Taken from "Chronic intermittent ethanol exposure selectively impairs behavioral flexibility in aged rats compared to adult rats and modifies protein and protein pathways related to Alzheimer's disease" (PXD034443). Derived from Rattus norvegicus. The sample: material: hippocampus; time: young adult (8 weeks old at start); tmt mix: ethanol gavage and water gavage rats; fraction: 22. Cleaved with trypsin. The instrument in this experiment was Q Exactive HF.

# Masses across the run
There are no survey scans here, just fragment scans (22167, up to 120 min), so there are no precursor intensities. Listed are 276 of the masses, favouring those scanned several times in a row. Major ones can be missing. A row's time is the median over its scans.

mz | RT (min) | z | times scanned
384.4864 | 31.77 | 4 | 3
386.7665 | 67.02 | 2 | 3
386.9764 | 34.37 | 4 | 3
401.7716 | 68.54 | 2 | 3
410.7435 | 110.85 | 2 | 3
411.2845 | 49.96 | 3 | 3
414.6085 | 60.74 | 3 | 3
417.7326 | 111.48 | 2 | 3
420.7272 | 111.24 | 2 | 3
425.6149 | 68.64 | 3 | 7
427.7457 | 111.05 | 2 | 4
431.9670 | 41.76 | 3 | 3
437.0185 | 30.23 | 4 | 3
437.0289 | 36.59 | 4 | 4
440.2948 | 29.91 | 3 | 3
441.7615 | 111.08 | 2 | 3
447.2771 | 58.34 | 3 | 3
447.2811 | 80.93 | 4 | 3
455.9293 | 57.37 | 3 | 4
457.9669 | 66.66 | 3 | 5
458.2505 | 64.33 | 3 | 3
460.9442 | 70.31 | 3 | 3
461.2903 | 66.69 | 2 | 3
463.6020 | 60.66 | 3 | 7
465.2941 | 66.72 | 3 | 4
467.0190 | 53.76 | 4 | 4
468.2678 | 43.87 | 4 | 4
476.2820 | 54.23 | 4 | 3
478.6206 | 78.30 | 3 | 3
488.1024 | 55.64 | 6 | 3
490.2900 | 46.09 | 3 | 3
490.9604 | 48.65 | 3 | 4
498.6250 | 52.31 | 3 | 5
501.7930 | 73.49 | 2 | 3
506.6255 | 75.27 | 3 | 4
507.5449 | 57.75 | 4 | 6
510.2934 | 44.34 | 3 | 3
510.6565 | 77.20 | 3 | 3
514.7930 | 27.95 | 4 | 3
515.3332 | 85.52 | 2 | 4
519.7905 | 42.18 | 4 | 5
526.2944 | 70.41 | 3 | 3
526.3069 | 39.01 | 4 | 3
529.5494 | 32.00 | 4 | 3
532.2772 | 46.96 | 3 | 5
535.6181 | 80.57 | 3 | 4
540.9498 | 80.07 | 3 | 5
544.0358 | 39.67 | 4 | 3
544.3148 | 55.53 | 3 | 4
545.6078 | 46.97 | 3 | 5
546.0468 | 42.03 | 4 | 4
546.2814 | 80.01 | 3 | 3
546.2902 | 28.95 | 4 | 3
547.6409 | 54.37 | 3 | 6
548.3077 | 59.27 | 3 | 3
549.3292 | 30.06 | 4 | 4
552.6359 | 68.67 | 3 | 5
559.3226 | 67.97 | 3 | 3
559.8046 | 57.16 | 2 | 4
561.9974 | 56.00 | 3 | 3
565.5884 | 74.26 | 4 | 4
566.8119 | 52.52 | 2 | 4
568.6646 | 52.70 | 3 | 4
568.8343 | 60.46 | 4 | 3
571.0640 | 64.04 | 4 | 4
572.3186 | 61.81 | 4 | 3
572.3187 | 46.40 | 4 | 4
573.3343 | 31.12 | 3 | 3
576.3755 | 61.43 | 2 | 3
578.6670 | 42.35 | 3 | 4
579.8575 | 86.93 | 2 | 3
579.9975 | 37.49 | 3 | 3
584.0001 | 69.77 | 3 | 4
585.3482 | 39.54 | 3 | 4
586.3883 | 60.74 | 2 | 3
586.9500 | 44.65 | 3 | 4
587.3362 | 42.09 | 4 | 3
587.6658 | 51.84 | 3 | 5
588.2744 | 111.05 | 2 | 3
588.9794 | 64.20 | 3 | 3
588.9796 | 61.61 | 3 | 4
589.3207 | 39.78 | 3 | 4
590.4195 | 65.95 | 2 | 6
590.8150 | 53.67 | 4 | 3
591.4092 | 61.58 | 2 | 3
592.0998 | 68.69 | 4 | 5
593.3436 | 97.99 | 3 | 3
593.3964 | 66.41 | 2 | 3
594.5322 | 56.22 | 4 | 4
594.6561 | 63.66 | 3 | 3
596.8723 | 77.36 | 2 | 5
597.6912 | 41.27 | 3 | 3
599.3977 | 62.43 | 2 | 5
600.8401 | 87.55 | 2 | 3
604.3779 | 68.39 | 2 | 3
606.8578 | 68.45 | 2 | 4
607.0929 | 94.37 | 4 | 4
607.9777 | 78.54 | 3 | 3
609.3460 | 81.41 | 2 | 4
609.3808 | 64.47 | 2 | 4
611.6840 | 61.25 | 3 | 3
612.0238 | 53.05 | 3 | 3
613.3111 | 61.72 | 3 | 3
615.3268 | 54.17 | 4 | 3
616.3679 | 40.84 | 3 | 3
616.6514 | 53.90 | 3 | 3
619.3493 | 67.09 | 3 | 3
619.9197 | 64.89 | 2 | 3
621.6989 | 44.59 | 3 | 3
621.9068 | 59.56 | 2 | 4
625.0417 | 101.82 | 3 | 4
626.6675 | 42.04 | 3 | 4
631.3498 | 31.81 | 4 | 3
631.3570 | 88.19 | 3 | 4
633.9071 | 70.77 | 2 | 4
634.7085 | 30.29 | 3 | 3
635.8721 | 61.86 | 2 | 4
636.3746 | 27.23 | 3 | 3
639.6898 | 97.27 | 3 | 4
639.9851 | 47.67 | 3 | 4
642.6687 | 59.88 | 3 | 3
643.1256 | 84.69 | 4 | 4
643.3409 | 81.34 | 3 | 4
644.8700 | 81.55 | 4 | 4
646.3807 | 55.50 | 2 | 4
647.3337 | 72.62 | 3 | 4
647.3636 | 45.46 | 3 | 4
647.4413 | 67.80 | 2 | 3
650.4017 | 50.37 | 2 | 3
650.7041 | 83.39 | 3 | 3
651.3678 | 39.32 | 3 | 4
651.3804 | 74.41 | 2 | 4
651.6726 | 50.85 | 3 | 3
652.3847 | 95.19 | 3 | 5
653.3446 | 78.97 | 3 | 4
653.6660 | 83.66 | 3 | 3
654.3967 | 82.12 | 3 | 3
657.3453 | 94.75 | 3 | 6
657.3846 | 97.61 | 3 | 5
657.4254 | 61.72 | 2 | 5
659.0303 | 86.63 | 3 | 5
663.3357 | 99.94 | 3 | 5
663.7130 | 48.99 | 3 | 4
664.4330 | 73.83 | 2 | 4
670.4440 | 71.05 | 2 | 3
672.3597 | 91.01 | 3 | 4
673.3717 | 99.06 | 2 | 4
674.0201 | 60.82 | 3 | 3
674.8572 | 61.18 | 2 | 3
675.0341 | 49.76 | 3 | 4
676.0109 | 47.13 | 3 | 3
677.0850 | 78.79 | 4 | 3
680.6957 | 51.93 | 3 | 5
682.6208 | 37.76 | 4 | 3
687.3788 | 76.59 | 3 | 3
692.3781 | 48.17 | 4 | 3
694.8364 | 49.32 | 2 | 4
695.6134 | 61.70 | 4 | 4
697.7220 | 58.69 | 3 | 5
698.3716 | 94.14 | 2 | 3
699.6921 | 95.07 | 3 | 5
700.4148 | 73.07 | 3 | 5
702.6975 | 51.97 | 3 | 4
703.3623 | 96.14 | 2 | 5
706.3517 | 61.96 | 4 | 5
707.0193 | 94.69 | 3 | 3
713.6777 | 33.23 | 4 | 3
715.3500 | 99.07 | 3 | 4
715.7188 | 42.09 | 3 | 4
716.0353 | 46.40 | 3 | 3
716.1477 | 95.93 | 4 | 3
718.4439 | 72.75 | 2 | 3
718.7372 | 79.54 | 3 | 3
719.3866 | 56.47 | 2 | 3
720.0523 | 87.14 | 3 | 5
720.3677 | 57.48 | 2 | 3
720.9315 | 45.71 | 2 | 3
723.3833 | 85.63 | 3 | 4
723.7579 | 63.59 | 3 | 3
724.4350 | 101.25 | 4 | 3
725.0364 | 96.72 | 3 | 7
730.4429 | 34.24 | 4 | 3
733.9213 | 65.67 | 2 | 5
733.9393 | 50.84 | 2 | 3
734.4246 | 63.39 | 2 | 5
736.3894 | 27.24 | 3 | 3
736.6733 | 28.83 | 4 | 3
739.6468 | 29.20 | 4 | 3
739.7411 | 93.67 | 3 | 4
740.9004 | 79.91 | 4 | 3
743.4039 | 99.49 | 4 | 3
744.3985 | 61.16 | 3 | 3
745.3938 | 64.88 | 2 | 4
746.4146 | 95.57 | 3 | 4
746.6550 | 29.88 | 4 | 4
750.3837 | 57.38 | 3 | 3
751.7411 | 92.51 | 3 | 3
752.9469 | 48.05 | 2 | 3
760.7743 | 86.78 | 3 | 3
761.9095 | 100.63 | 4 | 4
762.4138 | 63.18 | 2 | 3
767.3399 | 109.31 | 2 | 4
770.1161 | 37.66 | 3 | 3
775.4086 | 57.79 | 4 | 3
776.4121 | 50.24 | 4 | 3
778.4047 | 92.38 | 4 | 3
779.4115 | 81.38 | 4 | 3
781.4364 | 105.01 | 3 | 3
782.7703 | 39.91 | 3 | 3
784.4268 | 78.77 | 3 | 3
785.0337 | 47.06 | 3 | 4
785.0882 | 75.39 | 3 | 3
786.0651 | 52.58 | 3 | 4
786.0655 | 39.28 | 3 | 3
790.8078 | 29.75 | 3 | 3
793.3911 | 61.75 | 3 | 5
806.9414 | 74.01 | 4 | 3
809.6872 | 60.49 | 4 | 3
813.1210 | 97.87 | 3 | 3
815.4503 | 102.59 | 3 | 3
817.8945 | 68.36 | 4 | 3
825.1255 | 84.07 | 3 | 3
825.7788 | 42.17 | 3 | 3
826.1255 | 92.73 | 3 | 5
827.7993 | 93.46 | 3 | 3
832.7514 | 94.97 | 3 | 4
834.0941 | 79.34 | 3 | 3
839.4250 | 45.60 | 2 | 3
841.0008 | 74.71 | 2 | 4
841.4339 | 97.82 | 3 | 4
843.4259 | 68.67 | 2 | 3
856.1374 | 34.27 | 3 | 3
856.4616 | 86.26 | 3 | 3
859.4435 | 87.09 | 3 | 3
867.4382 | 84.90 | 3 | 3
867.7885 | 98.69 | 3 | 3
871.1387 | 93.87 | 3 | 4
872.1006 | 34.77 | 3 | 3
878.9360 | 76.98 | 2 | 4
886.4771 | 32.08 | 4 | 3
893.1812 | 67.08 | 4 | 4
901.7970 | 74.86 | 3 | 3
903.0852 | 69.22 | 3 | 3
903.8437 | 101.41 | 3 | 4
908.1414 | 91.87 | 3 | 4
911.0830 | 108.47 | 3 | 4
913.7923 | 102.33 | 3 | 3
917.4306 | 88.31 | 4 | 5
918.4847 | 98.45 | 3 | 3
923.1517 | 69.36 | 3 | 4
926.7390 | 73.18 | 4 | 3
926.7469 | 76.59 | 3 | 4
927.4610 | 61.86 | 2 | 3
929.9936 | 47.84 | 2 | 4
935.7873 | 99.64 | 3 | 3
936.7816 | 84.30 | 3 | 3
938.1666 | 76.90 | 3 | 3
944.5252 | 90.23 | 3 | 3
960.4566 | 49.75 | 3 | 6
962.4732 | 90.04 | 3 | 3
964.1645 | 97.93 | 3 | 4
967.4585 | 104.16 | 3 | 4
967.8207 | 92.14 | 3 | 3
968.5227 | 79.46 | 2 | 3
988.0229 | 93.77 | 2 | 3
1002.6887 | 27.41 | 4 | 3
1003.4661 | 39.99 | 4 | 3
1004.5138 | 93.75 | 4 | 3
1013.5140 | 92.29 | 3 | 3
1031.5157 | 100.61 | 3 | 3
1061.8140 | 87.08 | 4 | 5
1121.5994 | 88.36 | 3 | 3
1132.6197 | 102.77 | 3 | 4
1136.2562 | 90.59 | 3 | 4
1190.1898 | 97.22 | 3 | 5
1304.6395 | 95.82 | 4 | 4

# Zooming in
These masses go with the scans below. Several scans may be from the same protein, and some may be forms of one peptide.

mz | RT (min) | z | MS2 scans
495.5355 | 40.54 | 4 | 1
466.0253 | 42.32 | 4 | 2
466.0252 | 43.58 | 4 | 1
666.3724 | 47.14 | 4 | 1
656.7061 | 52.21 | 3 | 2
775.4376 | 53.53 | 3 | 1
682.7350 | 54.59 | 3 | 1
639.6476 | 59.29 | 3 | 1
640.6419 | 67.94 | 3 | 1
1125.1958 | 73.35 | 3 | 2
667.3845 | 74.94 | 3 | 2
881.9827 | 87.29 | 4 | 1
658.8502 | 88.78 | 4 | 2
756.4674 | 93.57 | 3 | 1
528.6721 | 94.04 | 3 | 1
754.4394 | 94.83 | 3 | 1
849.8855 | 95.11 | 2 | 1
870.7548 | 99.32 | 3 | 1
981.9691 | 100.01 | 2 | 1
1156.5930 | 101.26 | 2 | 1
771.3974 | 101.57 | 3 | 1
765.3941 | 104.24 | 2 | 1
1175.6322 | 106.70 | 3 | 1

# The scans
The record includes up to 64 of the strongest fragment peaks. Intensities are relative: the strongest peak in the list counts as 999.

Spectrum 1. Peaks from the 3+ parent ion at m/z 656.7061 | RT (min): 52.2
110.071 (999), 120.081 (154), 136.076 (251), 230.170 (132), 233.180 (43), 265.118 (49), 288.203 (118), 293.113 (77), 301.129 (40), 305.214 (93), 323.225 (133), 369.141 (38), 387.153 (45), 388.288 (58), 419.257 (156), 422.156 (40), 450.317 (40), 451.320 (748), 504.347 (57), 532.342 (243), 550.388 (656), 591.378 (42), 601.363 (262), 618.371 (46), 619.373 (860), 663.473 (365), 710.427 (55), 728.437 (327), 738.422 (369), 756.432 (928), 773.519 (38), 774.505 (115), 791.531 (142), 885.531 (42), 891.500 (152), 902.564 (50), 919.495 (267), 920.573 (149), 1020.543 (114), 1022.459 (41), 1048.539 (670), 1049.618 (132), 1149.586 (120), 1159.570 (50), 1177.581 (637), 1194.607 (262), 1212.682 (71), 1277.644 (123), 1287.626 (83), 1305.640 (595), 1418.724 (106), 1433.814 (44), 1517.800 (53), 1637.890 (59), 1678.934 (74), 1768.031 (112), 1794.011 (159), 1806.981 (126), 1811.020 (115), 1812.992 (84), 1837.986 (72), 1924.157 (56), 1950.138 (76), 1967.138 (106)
Candidate: [+304.2071]-NISHYEEQLVK[+304.2071] - 0.99
Peaks accounted for: 451.32 y1, 550.39 y2, 663.47 y3, 791.53 y4, 920.57 y5, 1049.62 y6, 1212.68 y7, 419.26 b1, 532.34 b2, 619.37 b3, 756.43 b4, 919.50 b5, 1048.54 b6, 1177.58 b7, 1305.64 b8, 1418.72 b9, 1517.80 b10, 773.52 y4-18, 774.51 y4-17, 902.56 y5-18, 601.36 b3-18, 738.42 b4-18, 1159.57 b7-18, 1287.63 b8-18, 504.35 a2, 591.38 a3, 728.44 a4, 891.50 a5, 1020.54 a6, 1149.59 a7, 1277.64 a8, 265.12 int(YE-28), 293.11 int(YE), 301.13 int(HY), 369.14 int(EEQ-18), 387.15 int(EEQ), 422.16 int(YEE), 110.07 immonium H, 136.08 immonium Y, 305.21 tag ion

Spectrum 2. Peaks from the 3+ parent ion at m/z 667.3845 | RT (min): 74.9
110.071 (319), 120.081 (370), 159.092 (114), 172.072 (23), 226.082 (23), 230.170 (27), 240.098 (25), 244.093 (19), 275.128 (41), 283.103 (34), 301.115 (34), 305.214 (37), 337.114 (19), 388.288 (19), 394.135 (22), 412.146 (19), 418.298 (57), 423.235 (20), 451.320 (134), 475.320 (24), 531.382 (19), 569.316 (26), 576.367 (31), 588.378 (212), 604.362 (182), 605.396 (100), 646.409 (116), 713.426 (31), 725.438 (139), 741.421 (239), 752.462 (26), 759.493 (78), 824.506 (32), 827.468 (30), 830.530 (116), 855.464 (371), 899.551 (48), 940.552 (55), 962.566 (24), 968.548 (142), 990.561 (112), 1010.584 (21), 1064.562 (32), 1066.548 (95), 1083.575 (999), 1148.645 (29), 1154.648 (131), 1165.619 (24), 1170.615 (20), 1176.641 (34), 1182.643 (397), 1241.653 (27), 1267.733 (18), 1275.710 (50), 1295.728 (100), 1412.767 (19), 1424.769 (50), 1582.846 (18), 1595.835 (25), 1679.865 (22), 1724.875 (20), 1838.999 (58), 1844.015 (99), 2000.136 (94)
Candidate: [+304.2071]-LLDIAC[+57.0215]WVHHK[+304.2071] - 0.99
Peaks accounted for: 451.32 y1, 588.38 y2, 725.44 y3, 824.51 y4, 1010.58 y5, 1170.62 y6, 1241.65 y7, 1582.85 y10, 418.30 b1, 531.38 b2, 646.41 b3, 759.49 b4, 830.53 b5, 990.56 b6, 1176.64 b7, 1275.71 b8, 1412.77 b9, 962.57 a6, 1148.65 a7, 2000.14 precursor, 110.07 immonium H, 159.09 immonium W, 305.21 tag ion

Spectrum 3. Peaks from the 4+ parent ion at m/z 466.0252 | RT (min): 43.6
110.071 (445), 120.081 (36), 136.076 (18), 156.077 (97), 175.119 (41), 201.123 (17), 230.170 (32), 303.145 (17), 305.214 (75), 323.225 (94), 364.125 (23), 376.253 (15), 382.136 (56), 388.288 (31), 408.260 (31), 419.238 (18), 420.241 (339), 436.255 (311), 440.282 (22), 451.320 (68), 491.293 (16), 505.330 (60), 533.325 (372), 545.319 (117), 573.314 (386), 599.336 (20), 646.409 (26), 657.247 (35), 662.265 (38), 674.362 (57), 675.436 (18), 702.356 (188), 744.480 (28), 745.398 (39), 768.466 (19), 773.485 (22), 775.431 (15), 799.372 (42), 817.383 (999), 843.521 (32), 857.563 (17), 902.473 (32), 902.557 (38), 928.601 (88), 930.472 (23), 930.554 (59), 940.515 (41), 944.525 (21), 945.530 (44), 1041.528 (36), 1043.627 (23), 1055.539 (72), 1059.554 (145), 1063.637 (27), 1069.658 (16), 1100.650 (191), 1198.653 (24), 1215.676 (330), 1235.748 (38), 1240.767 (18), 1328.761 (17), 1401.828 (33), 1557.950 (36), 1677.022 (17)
Candidate: [+304.2071]-DIIN[+0.9840]GDAIHK[+304.2071]R - 0.90
Peaks accounted for: 175.12 y1, 744.48 y3, 857.56 y4, 928.60 y5, 1043.63 y6, 1100.65 y7, 1215.68 y8, 1328.76 y9, 420.24 b1, 533.33 b2, 646.41 b3, 1198.65 y8-17, 599.34 y8-18^2+, 505.33 a2, 110.07 immonium H, 305.21 tag ion

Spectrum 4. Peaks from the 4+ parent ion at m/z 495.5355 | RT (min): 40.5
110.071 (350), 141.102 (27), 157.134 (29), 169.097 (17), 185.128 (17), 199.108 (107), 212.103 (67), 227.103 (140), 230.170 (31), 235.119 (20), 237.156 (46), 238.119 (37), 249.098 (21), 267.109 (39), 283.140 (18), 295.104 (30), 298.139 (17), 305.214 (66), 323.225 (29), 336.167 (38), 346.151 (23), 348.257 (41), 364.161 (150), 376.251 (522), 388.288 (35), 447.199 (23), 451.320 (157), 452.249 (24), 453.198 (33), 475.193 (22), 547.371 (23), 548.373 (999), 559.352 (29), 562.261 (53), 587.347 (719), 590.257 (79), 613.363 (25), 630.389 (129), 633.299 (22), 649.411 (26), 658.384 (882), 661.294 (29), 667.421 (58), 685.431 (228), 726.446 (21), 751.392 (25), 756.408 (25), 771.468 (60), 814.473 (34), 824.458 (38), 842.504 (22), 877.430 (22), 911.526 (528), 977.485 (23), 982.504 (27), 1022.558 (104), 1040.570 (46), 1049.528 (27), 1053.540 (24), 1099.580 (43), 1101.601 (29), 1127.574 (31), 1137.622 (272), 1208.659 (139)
Candidate: [+304.2071]-APNALAPEPEHPK[+304.2071] - 0.99
Peaks accounted for: 451.32 y1, 548.37 y2, 685.43 y3, 814.47 y4, 911.53 y5, 1040.57 y6, 1137.62 y7, 1208.66 y8, 376.25 b1, 587.35 b3, 658.38 b4, 771.47 b5, 842.50 b6, 667.42 y3-18, 1022.56 y6-18, 348.26 a1, 559.35 a3, 630.39 a4, 141.10 int(AP-28), 157.13 int(AL-28), 169.10 int(AP), 185.13 int(AL), 199.11 int(PE-28), 212.10 int(PN), 227.10 int(PE), 235.12 int(HP), 249.10 int(EH-18), 267.11 int(EH), 283.14 int(PNA), 298.14 int(APE), 346.15 int(PEH-18), 364.16 int(PEH), 453.20 int(PEPE), 590.26 int(PEPEH), 110.07 immonium H, 305.21 tag ion

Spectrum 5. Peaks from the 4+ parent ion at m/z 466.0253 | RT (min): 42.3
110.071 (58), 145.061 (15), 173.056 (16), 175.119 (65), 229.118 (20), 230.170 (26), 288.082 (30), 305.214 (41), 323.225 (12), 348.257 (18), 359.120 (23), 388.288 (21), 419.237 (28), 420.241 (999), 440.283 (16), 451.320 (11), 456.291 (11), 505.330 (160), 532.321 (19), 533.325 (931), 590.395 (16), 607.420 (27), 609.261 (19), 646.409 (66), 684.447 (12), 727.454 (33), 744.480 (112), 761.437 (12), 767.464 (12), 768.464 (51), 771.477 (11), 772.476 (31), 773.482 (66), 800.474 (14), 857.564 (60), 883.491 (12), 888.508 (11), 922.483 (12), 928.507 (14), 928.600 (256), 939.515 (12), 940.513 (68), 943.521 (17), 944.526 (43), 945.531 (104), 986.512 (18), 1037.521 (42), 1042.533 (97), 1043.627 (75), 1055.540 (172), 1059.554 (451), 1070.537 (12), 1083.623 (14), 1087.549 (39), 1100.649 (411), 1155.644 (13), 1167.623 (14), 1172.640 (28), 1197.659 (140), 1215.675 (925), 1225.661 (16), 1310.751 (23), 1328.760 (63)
Same precursor as scan 3. Recurring here: that scan's y1, y3, y4, y5, y6, y7, y8 and y9.
Candidate: [+304.2071]-DIIN[+0.9840]GDAIHK[+304.2071]R - 0.99
Peaks accounted for: 175.12 y1, 607.42 y2, 744.48 y3, 857.56 y4, 928.60 y5, 1043.63 y6, 1100.65 y7, 1215.68 y8, 1328.76 y9, 420.24 b1, 533.33 b2, 646.41 b3, 761.44 b4, 590.40 y2-17, 727.45 y3-17, 456.29 y5-17^2+, 1083.62 y7-17, 1197.66 y8-18, 1310.75 y9-18, 986.51 b7-18, 505.33 a2, 145.06 int(N[+0.9840]G-28), 173.06 int(N[+0.9840]G), 229.12 int(IN[+0.9840]), 288.08 int(N[+0.9840]GD), 359.12 int(N[+0.9840]GDA), 110.07 immonium H, 305.21 tag ion

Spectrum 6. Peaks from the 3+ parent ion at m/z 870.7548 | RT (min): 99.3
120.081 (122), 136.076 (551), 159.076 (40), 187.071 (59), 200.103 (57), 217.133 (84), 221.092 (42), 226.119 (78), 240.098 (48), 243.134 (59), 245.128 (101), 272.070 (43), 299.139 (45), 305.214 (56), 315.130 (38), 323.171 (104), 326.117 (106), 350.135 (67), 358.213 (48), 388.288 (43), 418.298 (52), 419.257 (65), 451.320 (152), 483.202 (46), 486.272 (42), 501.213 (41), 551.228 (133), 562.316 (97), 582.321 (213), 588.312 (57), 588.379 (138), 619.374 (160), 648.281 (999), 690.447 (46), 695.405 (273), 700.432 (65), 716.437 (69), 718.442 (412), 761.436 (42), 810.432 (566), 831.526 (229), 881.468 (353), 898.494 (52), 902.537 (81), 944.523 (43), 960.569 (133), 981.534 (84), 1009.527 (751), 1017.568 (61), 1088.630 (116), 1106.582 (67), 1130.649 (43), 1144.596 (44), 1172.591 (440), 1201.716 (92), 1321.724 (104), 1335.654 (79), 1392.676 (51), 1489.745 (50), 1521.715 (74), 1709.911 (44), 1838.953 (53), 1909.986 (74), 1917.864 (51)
Candidate: [+304.2071]-NYLDAQYYGEIGIGTPPQC[+57.0215]F - 0.99
Peaks accounted for: 326.12 y2, 551.23 y4, 648.28 y5, 419.26 b1, 582.32 b2, 695.41 b3, 810.43 b4, 881.47 b5, 1009.53 b6, 1172.59 b7, 1335.65 b8, 1392.68 b9, 1521.72 b10, 981.53 a6, 1144.60 a7, 159.08 int(GT), 187.07 int(DA), 200.10 int(AQ), 221.09 int(YG), 226.12 int(PQ), 243.13 int(EI), 315.13 int(DAQ), 323.17 int(PPQ), 350.14 int(YGE), 483.20 int(PPQC[+57.0215]), 120.08 immonium F, 136.08 immonium Y, 305.21 tag ion

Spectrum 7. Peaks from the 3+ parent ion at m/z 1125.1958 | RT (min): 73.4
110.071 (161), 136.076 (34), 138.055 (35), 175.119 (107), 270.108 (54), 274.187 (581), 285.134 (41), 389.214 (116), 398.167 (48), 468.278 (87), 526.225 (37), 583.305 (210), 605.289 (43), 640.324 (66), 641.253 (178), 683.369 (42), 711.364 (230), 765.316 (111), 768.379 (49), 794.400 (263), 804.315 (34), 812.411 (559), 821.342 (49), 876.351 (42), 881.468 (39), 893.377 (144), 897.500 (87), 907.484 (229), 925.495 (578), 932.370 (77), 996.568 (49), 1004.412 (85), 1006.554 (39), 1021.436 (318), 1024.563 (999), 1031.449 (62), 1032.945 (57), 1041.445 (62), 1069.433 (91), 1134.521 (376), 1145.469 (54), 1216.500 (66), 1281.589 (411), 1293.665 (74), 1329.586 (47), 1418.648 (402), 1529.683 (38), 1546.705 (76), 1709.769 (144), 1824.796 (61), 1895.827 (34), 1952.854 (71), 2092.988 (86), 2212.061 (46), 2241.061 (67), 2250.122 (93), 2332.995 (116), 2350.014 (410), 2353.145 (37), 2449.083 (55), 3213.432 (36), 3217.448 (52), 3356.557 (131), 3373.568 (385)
Candidate: [+304.2071]-YDGATIVPGDQGADYQHFIQQC[+57.0215]TDDVR - 0.99
Peaks accounted for: 175.12 y1, 274.19 y2, 389.21 y3, 605.29 y5, 765.32 y6, 893.38 y7, 1021.44 y8, 1134.52 y9, 1281.59 y10, 1418.65 y11, 1546.71 y12, 1709.77 y13, 1824.80 y14, 1895.83 y15, 1952.85 y16, 2350.01 y20, 2449.08 y21, 468.28 b1, 583.31 b2, 640.32 b3, 711.36 b4, 812.41 b5, 925.50 b6, 1024.56 b7, 1293.67 b10, 2092.99 b17, 2353.15 b19, 876.35 y7-17, 1004.41 y8-17, 1529.68 y12-17, 2333.00 y20-17, 794.40 b5-18, 907.48 b6-18, 1006.55 b7-18, 683.37 a4, 897.50 a6, 996.57 a7, 3373.57 precursor, 270.11 int(PGD), 285.13 int(HF), 398.17 int(PGDQ), 526.23 int(PGDQGA), 110.07 immonium H, 136.08 immonium Y

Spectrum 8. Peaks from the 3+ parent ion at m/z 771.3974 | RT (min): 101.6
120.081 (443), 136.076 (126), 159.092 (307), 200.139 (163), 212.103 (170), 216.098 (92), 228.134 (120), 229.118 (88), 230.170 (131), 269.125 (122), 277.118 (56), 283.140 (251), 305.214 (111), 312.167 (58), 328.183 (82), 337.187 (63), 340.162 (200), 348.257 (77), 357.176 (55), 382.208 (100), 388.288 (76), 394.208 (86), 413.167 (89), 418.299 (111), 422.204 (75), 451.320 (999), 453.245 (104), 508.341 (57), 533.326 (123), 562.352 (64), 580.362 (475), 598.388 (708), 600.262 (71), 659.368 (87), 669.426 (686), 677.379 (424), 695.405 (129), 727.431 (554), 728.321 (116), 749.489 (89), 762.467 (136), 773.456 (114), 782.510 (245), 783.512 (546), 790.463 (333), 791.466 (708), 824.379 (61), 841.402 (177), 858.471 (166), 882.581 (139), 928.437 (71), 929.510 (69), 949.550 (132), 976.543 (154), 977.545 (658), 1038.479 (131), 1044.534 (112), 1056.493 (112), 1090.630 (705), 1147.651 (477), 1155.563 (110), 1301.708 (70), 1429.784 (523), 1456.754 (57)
Candidate: NLDQEQLSQVLDAMFEK[+304.2071] - 0.99
Peaks accounted for: 451.32 y1, 580.36 y2, 727.43 y3, 858.47 y4, 929.51 y5, 1044.53 y6, 228.13 b2, 600.26 b5, 728.32 b6, 841.40 b7, 928.44 b8, 1056.49 b9, 1155.56 b10, 562.35 y2-18, 824.38 b7-17, 1038.48 b9-18, 200.14 a2, 357.18 int(LDQ), 120.08 immonium F, 305.21 tag ion

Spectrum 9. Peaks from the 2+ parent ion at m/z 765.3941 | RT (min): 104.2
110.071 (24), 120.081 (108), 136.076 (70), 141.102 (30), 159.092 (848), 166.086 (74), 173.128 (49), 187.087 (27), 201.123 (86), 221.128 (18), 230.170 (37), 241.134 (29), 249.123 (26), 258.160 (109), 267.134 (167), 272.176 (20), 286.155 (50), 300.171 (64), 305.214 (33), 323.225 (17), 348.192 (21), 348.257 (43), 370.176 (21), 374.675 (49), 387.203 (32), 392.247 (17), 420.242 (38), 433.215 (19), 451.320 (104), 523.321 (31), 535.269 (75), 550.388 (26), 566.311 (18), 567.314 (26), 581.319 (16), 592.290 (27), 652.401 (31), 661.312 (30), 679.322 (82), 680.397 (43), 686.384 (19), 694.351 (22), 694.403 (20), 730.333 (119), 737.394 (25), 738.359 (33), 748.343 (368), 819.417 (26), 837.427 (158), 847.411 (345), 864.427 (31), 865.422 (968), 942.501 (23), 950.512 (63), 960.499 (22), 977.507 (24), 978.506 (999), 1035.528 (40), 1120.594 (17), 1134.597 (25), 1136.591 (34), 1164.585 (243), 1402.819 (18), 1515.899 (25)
Candidate: [+304.2071]-DDGSSVIWVTF - 0.99
Peaks accounted for: 166.09 y1, 267.13 y2, 420.24 b1, 535.27 b2, 592.29 b3, 679.32 b4, 865.42 b6, 978.51 b7, 1164.59 b8, 249.12 y2-18, 348.19 y3-18, 977.51 y9-18, 661.31 b4-18, 748.34 b5-18, 847.41 b6-18, 960.50 b7-18, 392.25 a1, 837.43 a6, 950.51 a7, 1136.59 a8, 173.13 int(VT-28), 201.12 int(VT), 258.16 int(WV-28), 272.18 int(IW-28), 286.16 int(WV), 300.17 int(IW), 387.20 int(WVT), 120.08 immonium F, 159.09 immonium W, 305.21 tag ion

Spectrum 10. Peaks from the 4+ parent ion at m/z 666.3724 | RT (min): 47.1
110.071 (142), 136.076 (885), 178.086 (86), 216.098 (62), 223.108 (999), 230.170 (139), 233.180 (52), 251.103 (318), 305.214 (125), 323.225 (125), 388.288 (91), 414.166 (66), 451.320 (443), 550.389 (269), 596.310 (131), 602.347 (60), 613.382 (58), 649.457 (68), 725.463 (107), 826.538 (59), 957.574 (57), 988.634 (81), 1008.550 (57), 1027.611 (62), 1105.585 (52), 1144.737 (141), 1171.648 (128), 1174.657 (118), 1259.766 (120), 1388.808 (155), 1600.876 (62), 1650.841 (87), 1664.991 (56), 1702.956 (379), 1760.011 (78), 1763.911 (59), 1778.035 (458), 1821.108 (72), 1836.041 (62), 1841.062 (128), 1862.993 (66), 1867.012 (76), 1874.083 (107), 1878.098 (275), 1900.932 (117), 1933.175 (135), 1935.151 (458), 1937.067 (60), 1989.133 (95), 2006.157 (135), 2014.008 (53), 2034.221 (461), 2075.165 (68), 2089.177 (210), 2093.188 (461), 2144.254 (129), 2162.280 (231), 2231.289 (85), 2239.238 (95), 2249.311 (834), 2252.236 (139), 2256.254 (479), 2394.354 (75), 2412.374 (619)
Candidate: SYYSQVNK[+304.2071]EDRPELVVK[+304.2071] - 0.99
Peaks accounted for: 451.32 y1, 550.39 y2, 649.46 y3, 988.63 y6, 1144.74 y7, 1259.77 y8, 1388.81 y9, 1821.11 y10, 1935.15 y11, 2034.22 y12, 2162.28 y13, 2249.31 y14, 2412.37 y15, 251.10 b2, 414.17 b3, 1900.93 b13, 2014.01 b14, 2144.25 y13-18, 2231.29 y14-18, 2394.35 y15-18, 223.11 a2, 216.10 int(SQ), 136.08 immonium Y, 305.21 tag ion

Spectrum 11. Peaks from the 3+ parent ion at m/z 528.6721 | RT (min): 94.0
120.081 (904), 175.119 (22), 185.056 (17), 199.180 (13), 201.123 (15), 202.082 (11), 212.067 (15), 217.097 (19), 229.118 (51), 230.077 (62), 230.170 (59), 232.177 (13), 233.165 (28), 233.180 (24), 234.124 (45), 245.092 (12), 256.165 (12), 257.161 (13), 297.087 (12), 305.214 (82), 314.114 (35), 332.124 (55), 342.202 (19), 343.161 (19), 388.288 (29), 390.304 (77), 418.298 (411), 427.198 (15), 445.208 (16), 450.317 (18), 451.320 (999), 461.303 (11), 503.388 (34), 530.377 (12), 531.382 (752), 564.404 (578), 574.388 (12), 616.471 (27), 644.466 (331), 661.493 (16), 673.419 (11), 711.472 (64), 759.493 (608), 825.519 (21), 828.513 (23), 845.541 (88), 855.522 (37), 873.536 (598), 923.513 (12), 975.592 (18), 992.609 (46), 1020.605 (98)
Candidate: [+304.2071]-LLLDNFLK[+304.2071] - 0.99
Peaks accounted for: 451.32 y1, 564.40 y2, 711.47 y3, 825.52 y4, 418.30 b1, 531.38 b2, 644.47 b3, 759.49 b4, 873.54 b5, 1020.61 b6, 923.51 y5-17, 855.52 b5-18, 390.30 a1, 503.39 a2, 616.47 a3, 845.54 a5, 992.61 a6, 201.12 int(LD-28), 202.08 int(DN-28), 229.12 int(LD), 230.08 int(DN), 342.20 int(LLD), 343.16 int(LDN), 120.08 immonium F, 305.21 tag ion

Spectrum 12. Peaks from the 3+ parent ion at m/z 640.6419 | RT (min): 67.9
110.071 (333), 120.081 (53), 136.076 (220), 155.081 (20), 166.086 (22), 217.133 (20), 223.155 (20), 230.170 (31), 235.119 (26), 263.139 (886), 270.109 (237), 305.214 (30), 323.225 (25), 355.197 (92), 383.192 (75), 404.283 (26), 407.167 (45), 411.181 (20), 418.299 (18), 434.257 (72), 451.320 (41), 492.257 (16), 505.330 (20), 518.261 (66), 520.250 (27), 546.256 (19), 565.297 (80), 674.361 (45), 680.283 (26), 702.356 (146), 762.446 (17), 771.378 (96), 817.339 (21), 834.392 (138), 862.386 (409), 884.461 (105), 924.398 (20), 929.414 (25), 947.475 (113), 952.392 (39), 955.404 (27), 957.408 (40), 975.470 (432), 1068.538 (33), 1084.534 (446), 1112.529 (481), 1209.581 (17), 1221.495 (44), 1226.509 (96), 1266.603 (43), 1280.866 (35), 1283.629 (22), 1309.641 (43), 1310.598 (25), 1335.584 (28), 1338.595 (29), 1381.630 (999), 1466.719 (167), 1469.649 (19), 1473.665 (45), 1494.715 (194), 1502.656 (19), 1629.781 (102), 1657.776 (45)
Candidate: [+304.2071]-EMHC[+57.0215]LHPGDLYPF - 0.99
Peaks accounted for: 166.09 y1, 263.14 y2, 434.26 b1, 565.30 b2, 702.36 b3, 862.39 b4, 975.47 b5, 1112.53 b6, 1209.58 b7, 1266.60 b8, 1381.63 b9, 1494.72 b10, 1657.78 b11, 674.36 a3, 834.39 a4, 947.48 a5, 1084.53 a6, 1466.72 a10, 1629.78 a11, 155.08 int(PG), 235.12 int(HP), 270.11 int(PGD), 383.19 int(PGDL), 407.17 int(HPGD), 411.18 int(HC[+57.0215]L), 546.26 int(PGDLY), 110.07 immonium H, 120.08 immonium F, 136.08 immonium Y, 305.21 tag ion

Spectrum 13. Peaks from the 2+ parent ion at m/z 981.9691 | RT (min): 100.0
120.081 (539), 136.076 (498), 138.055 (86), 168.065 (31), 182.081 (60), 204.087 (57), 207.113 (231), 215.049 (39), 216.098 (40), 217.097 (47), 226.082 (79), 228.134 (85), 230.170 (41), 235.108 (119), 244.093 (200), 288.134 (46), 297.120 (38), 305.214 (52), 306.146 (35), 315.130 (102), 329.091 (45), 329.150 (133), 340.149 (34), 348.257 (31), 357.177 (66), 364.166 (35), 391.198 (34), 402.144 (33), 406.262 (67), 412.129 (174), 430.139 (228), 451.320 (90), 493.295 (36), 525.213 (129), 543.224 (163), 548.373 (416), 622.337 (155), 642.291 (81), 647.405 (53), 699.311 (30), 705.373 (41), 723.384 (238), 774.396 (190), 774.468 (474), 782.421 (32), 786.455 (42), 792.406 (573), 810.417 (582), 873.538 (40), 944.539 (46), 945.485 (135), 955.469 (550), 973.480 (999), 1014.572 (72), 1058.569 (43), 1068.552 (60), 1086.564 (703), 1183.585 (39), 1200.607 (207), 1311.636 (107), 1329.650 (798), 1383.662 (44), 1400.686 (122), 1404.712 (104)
Candidate: [+304.2071]-TSETSYLNEAFSFY - 0.99
Peaks accounted for: 182.08 y1, 329.15 y2, 406.26 b1, 493.30 b2, 622.34 b3, 723.38 b4, 810.42 b5, 973.48 b6, 1086.56 b7, 1200.61 b8, 1329.65 b9, 1400.69 b10, 705.37 b4-18, 792.41 b5-18, 955.47 b6-18, 1068.55 b7-18, 1183.59 b8-17, 1311.64 b9-18, 1383.66 b10-17, 782.42 a5, 945.49 a6, 1058.57 a7, 207.11 int(FS-28), 216.10 int(NE-28), 217.10 int(FS-18), 226.08 int(NE-18), 228.13 int(LN), 235.11 int(FS), 244.09 int(NE), 288.13 int(AFS-18), 297.12 int(NEA-18), 306.15 int(AFS), 315.13 int(NEA), 357.18 int(LNE), 391.20 int(YLN), 120.08 immonium F, 136.08 immonium Y, 305.21 tag ion

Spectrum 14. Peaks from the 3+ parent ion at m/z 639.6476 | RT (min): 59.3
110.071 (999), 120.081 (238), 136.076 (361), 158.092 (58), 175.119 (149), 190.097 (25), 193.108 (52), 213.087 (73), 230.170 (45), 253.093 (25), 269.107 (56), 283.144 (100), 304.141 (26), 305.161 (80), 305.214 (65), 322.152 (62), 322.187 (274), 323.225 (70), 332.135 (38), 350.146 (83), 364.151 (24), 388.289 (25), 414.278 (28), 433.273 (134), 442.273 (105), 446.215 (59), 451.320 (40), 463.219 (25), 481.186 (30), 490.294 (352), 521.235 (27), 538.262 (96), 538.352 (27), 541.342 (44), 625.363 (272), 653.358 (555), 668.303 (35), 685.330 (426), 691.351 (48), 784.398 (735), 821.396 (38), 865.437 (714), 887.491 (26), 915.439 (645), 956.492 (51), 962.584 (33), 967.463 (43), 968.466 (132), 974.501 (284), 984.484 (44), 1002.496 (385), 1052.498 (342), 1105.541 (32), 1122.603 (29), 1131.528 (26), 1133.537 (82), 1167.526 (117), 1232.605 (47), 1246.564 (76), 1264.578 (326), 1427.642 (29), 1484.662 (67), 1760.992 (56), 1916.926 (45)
Candidate: [+304.2071]-QGYPDHMVFSEFR - 0.99
Peaks accounted for: 175.12 y1, 322.19 y2, 538.26 y4, 685.33 y5, 784.40 y6, 915.44 y7, 1052.50 y8, 1167.53 y9, 1264.58 y10, 1427.64 y11, 1484.66 y12, 433.27 b1, 490.29 b2, 653.36 b3, 865.44 b5, 1002.50 b6, 1133.54 b7, 1232.61 b8, 158.09 y1-17, 305.16 y2-17, 521.24 y4-17, 668.30 y5-17, 1246.56 y10-18, 984.48 b6-18, 625.36 a3, 974.50 a6, 1105.54 a7, 1916.93 precursor, 213.09 int(PD), 253.09 int(DH), 269.11 int(HM), 350.15 int(PDH), 364.15 int(FSE), 463.22 int(VFSE), 481.19 int(PDHM), 110.07 immonium H, 120.08 immonium F, 136.08 immonium Y, 305.21 tag ion

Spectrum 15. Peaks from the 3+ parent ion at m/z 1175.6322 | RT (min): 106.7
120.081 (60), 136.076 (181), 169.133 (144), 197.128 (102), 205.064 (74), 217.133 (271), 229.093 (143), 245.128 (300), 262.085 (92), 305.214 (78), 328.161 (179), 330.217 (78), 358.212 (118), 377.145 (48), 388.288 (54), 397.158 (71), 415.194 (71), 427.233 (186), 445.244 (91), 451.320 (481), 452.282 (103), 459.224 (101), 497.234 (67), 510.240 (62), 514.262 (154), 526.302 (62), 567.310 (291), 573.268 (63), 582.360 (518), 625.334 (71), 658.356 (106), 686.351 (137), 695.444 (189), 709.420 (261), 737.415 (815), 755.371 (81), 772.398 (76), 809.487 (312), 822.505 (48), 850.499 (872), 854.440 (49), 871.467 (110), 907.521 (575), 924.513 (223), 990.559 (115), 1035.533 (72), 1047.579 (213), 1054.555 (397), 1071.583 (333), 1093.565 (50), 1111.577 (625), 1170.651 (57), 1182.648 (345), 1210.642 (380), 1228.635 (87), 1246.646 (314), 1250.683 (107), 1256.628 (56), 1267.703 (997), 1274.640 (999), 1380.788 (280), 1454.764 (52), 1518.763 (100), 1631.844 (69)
Candidate: [+304.2071]-FDGILGM[+15.9949]GYPFISVNNVLPVFDNLMK[+304.2071] - 0.99
Peaks accounted for: 451.32 y1, 582.36 y2, 695.44 y3, 809.49 y4, 924.51 y5, 1071.58 y6, 1170.65 y7, 1267.70 y8, 1380.79 y9, 452.28 b1, 567.31 b2, 737.42 b4, 850.50 b5, 907.52 b6, 1054.56 b7, 1111.58 b8, 1274.64 b9, 1518.76 b11, 1631.84 b12, 1250.68 y8-17, 990.56 b7-64, 1047.58 b8-64, 1093.57 b8-18, 1210.64 b9-64, 1256.63 b9-18, 1454.76 b11-64, 709.42 a4, 822.51 a5, 1246.65 a9, 169.13 int(PV-28), 197.13 int(PV), 205.06 int(GM[+15.9949]), 217.13 int(PF-28), 229.09 int(NN), 245.13 int(PF), 262.09 int(GM[+15.9949]G), 328.16 int(VNN), 358.21 int(PFI), 377.15 int(FDN), 415.19 int(SVNN), 427.23 int(VNNV), 445.24 int(PFIS), 459.22 int(PVFD), 573.27 int(PVFDN), 658.36 int(PFISVN), 686.35 int(PVFDNL), 120.08 immonium F, 136.08 immonium Y, 305.21 tag ion

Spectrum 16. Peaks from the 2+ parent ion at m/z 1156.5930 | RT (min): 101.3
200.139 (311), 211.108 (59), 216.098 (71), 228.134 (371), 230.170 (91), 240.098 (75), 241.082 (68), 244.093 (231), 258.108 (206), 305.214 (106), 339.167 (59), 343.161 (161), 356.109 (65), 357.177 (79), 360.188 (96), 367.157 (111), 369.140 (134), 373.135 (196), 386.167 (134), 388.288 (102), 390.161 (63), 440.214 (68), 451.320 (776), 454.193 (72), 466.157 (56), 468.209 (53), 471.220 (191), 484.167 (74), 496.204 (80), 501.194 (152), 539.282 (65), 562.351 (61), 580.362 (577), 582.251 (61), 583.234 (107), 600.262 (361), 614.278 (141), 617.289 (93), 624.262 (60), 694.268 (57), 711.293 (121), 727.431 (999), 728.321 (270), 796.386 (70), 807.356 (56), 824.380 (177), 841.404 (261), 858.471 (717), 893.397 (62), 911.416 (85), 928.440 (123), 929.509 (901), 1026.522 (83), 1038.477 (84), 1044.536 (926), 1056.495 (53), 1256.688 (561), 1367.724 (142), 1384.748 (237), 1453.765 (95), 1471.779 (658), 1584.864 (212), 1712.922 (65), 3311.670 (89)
Same neutral mass as scan 8, in a different charge state and at about the same time. The peaks in common include that scan's b8, b9, y1, y2, y3, y4, y5 and y6.
Candidate: NLDQEQLSQVLDAMFEK[+304.2071] - 0.99
Peaks accounted for: 451.32 y1, 580.36 y2, 727.43 y3, 858.47 y4, 929.51 y5, 1044.54 y6, 1256.69 y8, 1384.75 y9, 1471.78 y10, 1584.86 y11, 1712.92 y12, 228.13 b2, 343.16 b3, 471.22 b4, 600.26 b5, 728.32 b6, 841.40 b7, 928.44 b8, 1056.50 b9, 562.35 y2-18, 1026.52 y6-18, 1367.72 y9-17, 1453.77 y10-18, 211.11 b2-17, 454.19 b4-17, 582.25 b5-18, 583.23 b5-17, 711.29 b6-17, 824.38 b7-17, 911.42 b8-17, 1038.48 b9-18, 200.14 a2, 216.10 int(SQ), 240.10 int(QE-18), 244.09 int(DQ), 258.11 int(QE), 357.18 int(LDQ), 373.14 int(DQE), 386.17 int(QEQ), 501.19 int(DQEQ), 305.21 tag ion

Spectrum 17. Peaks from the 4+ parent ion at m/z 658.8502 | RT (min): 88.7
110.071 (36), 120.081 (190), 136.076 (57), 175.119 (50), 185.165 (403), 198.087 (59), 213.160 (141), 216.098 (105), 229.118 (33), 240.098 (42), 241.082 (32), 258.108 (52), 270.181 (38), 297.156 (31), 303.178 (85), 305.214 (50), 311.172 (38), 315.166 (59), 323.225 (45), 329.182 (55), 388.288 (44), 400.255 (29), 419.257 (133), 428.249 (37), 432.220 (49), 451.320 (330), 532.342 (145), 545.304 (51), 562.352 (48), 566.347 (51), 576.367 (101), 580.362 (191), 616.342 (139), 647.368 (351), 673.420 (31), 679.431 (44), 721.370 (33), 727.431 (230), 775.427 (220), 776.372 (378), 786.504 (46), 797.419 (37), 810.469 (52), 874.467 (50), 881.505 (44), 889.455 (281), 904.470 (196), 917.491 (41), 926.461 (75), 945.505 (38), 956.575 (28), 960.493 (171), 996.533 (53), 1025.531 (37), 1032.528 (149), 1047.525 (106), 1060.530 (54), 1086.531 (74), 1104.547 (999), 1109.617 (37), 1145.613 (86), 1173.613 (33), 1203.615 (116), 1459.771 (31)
Against scan 16, the neutral mass is about 320.20 Da heavier. The peaks in common include that scan's y1, y2 and y3.
Candidate: [+304.2071]-NLDQEQLSQVLDAM[+15.9949]FEK[+304.2071] - 0.99
Peaks accounted for: 451.32 y1, 580.36 y2, 727.43 y3, 874.47 y4, 945.51 y5, 1060.53 y6, 1173.61 y7, 419.26 b1, 532.34 b2, 647.37 b3, 775.43 b4, 904.47 b5, 1032.53 b6, 1145.61 b7, 1459.77 b10, 562.35 y2-18, 810.47 y4-64, 881.51 y5-64, 996.53 y6-64, 1109.62 y7-64, 297.16 int(SQV-18), 311.17 int(QLS-18), 315.17 int(SQV), 329.18 int(QLS), 428.25 int(LSQV), 120.08 immonium F, 305.21 tag ion

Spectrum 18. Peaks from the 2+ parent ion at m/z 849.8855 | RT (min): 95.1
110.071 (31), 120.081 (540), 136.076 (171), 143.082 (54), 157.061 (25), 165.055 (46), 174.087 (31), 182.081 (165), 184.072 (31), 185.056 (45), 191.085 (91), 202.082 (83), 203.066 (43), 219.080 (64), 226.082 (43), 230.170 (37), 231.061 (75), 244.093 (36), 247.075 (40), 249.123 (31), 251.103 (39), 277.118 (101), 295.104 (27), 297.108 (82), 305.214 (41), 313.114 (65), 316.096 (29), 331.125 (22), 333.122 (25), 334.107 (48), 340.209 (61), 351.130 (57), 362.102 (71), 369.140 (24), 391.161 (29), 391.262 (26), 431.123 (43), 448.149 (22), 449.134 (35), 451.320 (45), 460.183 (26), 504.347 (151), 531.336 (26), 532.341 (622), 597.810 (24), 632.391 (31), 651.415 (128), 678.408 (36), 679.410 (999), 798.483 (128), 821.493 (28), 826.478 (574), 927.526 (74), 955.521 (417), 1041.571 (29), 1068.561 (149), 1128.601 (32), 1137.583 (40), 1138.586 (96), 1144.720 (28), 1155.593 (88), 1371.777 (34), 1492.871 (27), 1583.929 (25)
Candidate: [+304.2071]-NIFFENSMDDY - 0.99
Peaks accounted for: 182.08 y1, 297.11 y2, 532.34 b2, 679.41 b3, 826.48 b4, 955.52 b5, 1138.59 b7-18, 391.26 a1, 504.35 a2, 651.42 a3, 798.48 a4, 927.53 a5, 174.09 int(NS-28), 184.07 int(NS-18), 191.09 int(SM-28), 202.08 int(NS), 203.07 int(DD-28), 219.08 int(SM), 226.08 int(EN-18), 231.06 int(DD), 244.09 int(EN), 247.08 int(MD), 249.12 int(FE-28), 277.12 int(FE), 313.11 int(ENS-18), 316.10 int(SMD-18), 331.13 int(ENS), 333.12 int(NSM), 334.11 int(SMD), 362.10 int(MDD), 391.16 int(FEN), 448.15 int(NSMD), 449.13 int(SMDD), 120.08 immonium F, 136.08 immonium Y, 305.21 tag ion

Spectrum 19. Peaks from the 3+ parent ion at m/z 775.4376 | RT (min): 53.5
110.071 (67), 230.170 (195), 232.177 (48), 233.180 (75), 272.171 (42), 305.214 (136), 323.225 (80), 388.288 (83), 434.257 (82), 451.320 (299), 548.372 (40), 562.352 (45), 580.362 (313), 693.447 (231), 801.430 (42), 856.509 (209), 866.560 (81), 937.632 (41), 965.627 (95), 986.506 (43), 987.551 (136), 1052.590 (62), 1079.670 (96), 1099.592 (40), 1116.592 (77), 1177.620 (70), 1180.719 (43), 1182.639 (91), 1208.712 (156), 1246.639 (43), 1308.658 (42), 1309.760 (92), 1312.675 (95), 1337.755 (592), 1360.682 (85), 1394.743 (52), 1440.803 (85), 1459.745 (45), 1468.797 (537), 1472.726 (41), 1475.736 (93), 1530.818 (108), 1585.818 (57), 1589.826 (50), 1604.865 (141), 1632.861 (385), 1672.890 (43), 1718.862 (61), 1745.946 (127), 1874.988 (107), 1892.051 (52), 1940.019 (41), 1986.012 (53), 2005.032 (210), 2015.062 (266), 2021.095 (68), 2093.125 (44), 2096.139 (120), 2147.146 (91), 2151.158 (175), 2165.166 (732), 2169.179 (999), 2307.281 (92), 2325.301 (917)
Candidate: [+304.2071]-EK[+304.2071]VNEEMYIEK[+304.2071] - 0.99
Peaks accounted for: 451.32 y1, 580.36 y2, 693.45 y3, 856.51 y4, 987.55 y5, 1116.59 y6, 434.26 b1, 866.56 b2, 965.63 b3, 1079.67 b4, 1208.71 b5, 1337.76 b6, 1468.80 b7, 562.35 y2-18, 937.63 a3, 1180.72 a5, 1309.76 a6, 1440.80 a7, 305.21 tag ion

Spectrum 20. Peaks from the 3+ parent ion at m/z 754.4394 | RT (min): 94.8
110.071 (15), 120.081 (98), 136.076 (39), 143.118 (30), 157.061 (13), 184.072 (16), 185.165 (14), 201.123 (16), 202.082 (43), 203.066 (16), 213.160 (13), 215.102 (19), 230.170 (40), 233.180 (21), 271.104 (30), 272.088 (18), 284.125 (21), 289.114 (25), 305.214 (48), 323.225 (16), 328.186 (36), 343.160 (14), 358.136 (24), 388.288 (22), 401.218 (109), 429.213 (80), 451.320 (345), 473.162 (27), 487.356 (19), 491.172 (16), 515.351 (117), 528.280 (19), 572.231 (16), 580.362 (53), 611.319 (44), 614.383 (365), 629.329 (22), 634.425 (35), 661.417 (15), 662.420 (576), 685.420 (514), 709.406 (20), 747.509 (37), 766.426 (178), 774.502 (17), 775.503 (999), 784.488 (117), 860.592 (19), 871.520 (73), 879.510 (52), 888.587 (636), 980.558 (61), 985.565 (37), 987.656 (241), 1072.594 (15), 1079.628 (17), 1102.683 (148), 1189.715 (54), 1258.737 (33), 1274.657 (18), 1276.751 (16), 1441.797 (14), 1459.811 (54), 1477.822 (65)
Candidate: [+304.2071]-PLFIIVDSSNSVAYK[+304.2071] - 0.99
Peaks accounted for: 451.32 y1, 614.38 y2, 685.42 y3, 784.49 y4, 871.52 y5, 985.57 y6, 1072.59 y7, 1274.66 y9, 515.35 b2, 662.42 b3, 775.50 b4, 888.59 b5, 987.66 b6, 1102.68 b7, 1189.72 b8, 1276.75 b9, 1477.82 b11, 1258.74 b9-18, 1459.81 b11-18, 487.36 a2, 634.43 a3, 747.51 a4, 860.59 a5, 184.07 int(SN-18), 185.17 int(IV-28), 202.08 int(SN), 203.07 int(DS), 213.16 int(IV), 215.10 int(VD), 271.10 int(SSN-18), 289.11 int(SSN), 328.19 int(IVD), 120.08 immonium F, 136.08 immonium Y, 305.21 tag ion

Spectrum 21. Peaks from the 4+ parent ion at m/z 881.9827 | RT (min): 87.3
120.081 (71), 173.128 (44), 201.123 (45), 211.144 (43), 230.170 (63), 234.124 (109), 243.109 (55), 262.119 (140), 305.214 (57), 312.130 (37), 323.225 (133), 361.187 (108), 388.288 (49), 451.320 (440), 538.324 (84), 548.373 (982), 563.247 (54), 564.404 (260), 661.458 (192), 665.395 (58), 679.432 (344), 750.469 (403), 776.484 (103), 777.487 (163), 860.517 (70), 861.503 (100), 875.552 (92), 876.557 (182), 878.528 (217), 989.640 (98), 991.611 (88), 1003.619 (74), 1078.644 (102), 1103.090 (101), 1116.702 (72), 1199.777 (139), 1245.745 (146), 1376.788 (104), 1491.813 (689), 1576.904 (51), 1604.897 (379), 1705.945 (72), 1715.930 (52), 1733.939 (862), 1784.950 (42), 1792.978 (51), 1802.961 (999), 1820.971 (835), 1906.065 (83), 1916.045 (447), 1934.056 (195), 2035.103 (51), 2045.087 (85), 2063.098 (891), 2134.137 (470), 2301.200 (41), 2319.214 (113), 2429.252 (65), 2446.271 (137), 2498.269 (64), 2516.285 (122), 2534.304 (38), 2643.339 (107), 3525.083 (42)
Candidate: [+304.2071]-K[+304.2071]HELEMDLESLEAANQSLQADLK[+304.2071] - 0.99
Peaks accounted for: 451.32 y1, 564.40 y2, 679.43 y3, 750.47 y4, 878.53 y5, 991.61 y6, 1078.64 y7, 1003.62 b3, 1116.70 b4, 1245.75 b5, 1376.79 b6, 1491.81 b7, 1604.90 b8, 1733.94 b9, 1820.97 b10, 1934.06 b11, 2063.10 b12, 2134.14 b13, 1103.09 b14^2+, 2319.21 b15, 2534.30 b17, 860.52 y5-18, 861.50 y5-17, 1715.93 b9-18, 1802.96 b10-18, 1916.05 b11-18, 2045.09 b12-18, 2301.20 b15-18, 2429.25 b16-18, 2516.29 b17-18, 1576.90 a8, 1705.95 a9, 1792.98 a10, 1906.07 a11, 2035.10 a12, 173.13 int(SL-28), 201.12 int(SL), 243.11 int(NQ), 305.21 tag ion

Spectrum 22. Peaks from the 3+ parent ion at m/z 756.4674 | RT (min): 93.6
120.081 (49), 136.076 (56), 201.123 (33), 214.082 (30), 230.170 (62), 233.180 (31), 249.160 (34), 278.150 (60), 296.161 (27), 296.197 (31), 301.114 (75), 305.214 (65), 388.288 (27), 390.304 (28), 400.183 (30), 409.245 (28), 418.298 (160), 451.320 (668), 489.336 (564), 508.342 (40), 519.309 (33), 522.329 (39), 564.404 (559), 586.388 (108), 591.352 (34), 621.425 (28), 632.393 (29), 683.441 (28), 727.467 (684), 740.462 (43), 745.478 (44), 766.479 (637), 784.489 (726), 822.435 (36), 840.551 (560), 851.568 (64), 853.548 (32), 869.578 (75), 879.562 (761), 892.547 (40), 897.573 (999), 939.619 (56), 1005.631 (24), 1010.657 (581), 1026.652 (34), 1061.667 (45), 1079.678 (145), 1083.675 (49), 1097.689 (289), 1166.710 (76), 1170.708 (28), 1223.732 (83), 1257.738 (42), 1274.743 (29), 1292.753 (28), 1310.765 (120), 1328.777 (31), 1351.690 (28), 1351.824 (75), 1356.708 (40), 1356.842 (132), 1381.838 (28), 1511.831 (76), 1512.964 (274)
Candidate: [+304.2071]-IAPPTIISSGSVLYIK[+304.2071] - 0.99
Peaks accounted for: 451.32 y1, 564.40 y2, 727.47 y3, 840.55 y4, 939.62 y5, 1026.65 y6, 1083.68 y7, 1170.71 y8, 1257.74 y9, 418.30 b1, 489.34 b2, 586.39 b3, 683.44 b4, 784.49 b5, 897.57 b6, 1010.66 b7, 1097.69 b8, 1328.78 b11, 766.48 b5-18, 879.56 b6-18, 1079.68 b8-18, 1166.71 b9-18, 1223.73 b10-18, 1310.77 b11-18, 390.30 a1, 869.58 a6, 201.12 int(IS), 278.15 int(PPT-18), 296.16 int(PPT), 409.25 int(PPTI), 522.33 int(PPTII), 136.08 immonium Y, 305.21 tag ion

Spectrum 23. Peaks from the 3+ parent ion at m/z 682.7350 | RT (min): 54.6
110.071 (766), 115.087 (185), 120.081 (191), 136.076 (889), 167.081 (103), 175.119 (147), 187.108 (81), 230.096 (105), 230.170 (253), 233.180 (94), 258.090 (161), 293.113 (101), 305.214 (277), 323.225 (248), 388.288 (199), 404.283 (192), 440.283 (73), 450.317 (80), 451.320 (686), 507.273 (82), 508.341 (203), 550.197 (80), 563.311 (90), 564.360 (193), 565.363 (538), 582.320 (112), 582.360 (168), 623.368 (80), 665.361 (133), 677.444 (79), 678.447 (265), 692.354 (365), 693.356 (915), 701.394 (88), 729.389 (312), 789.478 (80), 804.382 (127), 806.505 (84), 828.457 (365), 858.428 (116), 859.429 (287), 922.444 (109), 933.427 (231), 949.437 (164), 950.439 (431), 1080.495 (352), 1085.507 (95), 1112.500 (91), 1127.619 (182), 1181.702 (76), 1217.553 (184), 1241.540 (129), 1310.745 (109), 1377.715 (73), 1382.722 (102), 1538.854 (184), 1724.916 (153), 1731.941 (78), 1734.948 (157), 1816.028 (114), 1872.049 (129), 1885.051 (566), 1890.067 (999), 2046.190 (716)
Candidate: [+304.2071]-SDK[+304.2071]LEELDGK[+304.2071] - 0.90
Peaks accounted for: 451.32 y1, 508.34 y2, 623.37 y3, 507.27 b2, 1181.70 b5, 1310.75 b6, 1538.85 b8, 2046.19 precursor, 305.21 tag ion
Looks chimeric with: [+304.2071]-VC[+57.0215]EPC[+57.0215]YEQLNK[+304.2071]/3 at m/z 683.35, with 565.36 y2, 678.45 y3, 693.36 b3, 806.51 y4, 950.44 b5

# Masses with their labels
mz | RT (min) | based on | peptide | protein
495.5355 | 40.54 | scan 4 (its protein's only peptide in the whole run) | [+304.2071]-APNALAPEPEHPK[+304.2071] | Ak2 (rests on one peptide)
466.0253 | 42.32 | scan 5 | [+304.2071]-DIIN[+0.9840]GDAIHK[+304.2071]R | Scai
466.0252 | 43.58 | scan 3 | [+304.2071]-DIIN[+0.9840]GDAIHK[+304.2071]R | Scai
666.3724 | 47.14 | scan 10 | SYYSQVNK[+304.2071]EDRPELVVK[+304.2071] | Scai
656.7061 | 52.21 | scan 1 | [+304.2071]-NISHYEEQLVK[+304.2071] | Prkar2a
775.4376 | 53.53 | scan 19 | [+304.2071]-EK[+304.2071]VNEEMYIEK[+304.2071] | Cadps2
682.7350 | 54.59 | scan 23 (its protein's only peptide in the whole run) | [+304.2071]-SDK[+304.2071]LEELDGK[+304.2071] | Emilin2 (rests on one peptide)
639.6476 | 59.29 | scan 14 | [+304.2071]-QGYPDHMVFSEFR | Myo18a
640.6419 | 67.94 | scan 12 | [+304.2071]-EMHC[+57.0215]LHPGDLYPF | Scai
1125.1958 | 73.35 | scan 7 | [+304.2071]-YDGATIVPGDQGADYQHFIQQC[+57.0215]TDDVR | Cotl1
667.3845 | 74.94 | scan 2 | [+304.2071]-LLDIAC[+57.0215]WVHHK[+304.2071] | Ctsd
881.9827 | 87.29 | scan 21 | [+304.2071]-K[+304.2071]HELEMDLESLEAANQSLQADLK[+304.2071] | Myo18a
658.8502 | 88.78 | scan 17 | [+304.2071]-NLDQEQLSQVLDAM[+15.9949]FEK[+304.2071] | Prkar2a
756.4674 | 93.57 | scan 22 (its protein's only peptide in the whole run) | [+304.2071]-IAPPTIISSGSVLYIK[+304.2071] | Nrp2 (rests on one peptide)
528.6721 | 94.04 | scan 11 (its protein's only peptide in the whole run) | [+304.2071]-LLLDNFLK[+304.2071] | Kif21b (rests on one peptide)
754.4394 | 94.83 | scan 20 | [+304.2071]-PLFIIVDSSNSVAYK[+304.2071] | Scai
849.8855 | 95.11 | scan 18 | [+304.2071]-NIFFENSMDDY | Scai
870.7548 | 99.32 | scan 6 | [+304.2071]-NYLDAQYYGEIGIGTPPQC[+57.0215]F | Ctsd
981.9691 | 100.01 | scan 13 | [+304.2071]-TSETSYLNEAFSFY | Scai
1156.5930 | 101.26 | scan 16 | NLDQEQLSQVLDAMFEK[+304.2071] | Prkar2a
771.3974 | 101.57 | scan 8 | NLDQEQLSQVLDAMFEK[+304.2071] | Prkar2a
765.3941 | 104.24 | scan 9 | [+304.2071]-DDGSSVIWVTF | Cotl1
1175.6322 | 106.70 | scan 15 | [+304.2071]-FDGILGM[+15.9949]GYPFISVNNVLPVFDNLMK[+304.2071] | Ctsd

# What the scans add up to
- Scans 1, 8, 16 and 17: 2 peptides of cAMP-dependent protein kinase type II-alpha regulatory subunit (Prkar2a, P12368). These scans cover residues 139-155 and 378-388 of its 401 residues.
- Scans 2, 6 and 15: 3 peptides of Cathepsin D (Ctsd, A6HY44). These scans cover residues 73-92, 112-122 and 190-215 of its 407 residues.
- Scans 3, 5, 10, 12, 13, 18 and 20: 6 peptides of Protein SCAI (Scai, A0A8I6GB80). These scans cover residues 142-155, 162-178, 397-407, 413-425, 429-443 and 597-607 of its 607 residues.
- Scans 7 and 9: 2 peptides of Coactosin-like protein (Cotl1, B0BNA5). These scans cover residues 19-29 and 31-57 of its 142 residues.
- Scans 14 and 21: 2 peptides of Unconventional myosin-XVIIIa (Myo18a, D3ZFD0). These scans cover residues 1100-1112 and 1891-1913 of its 2044 residues.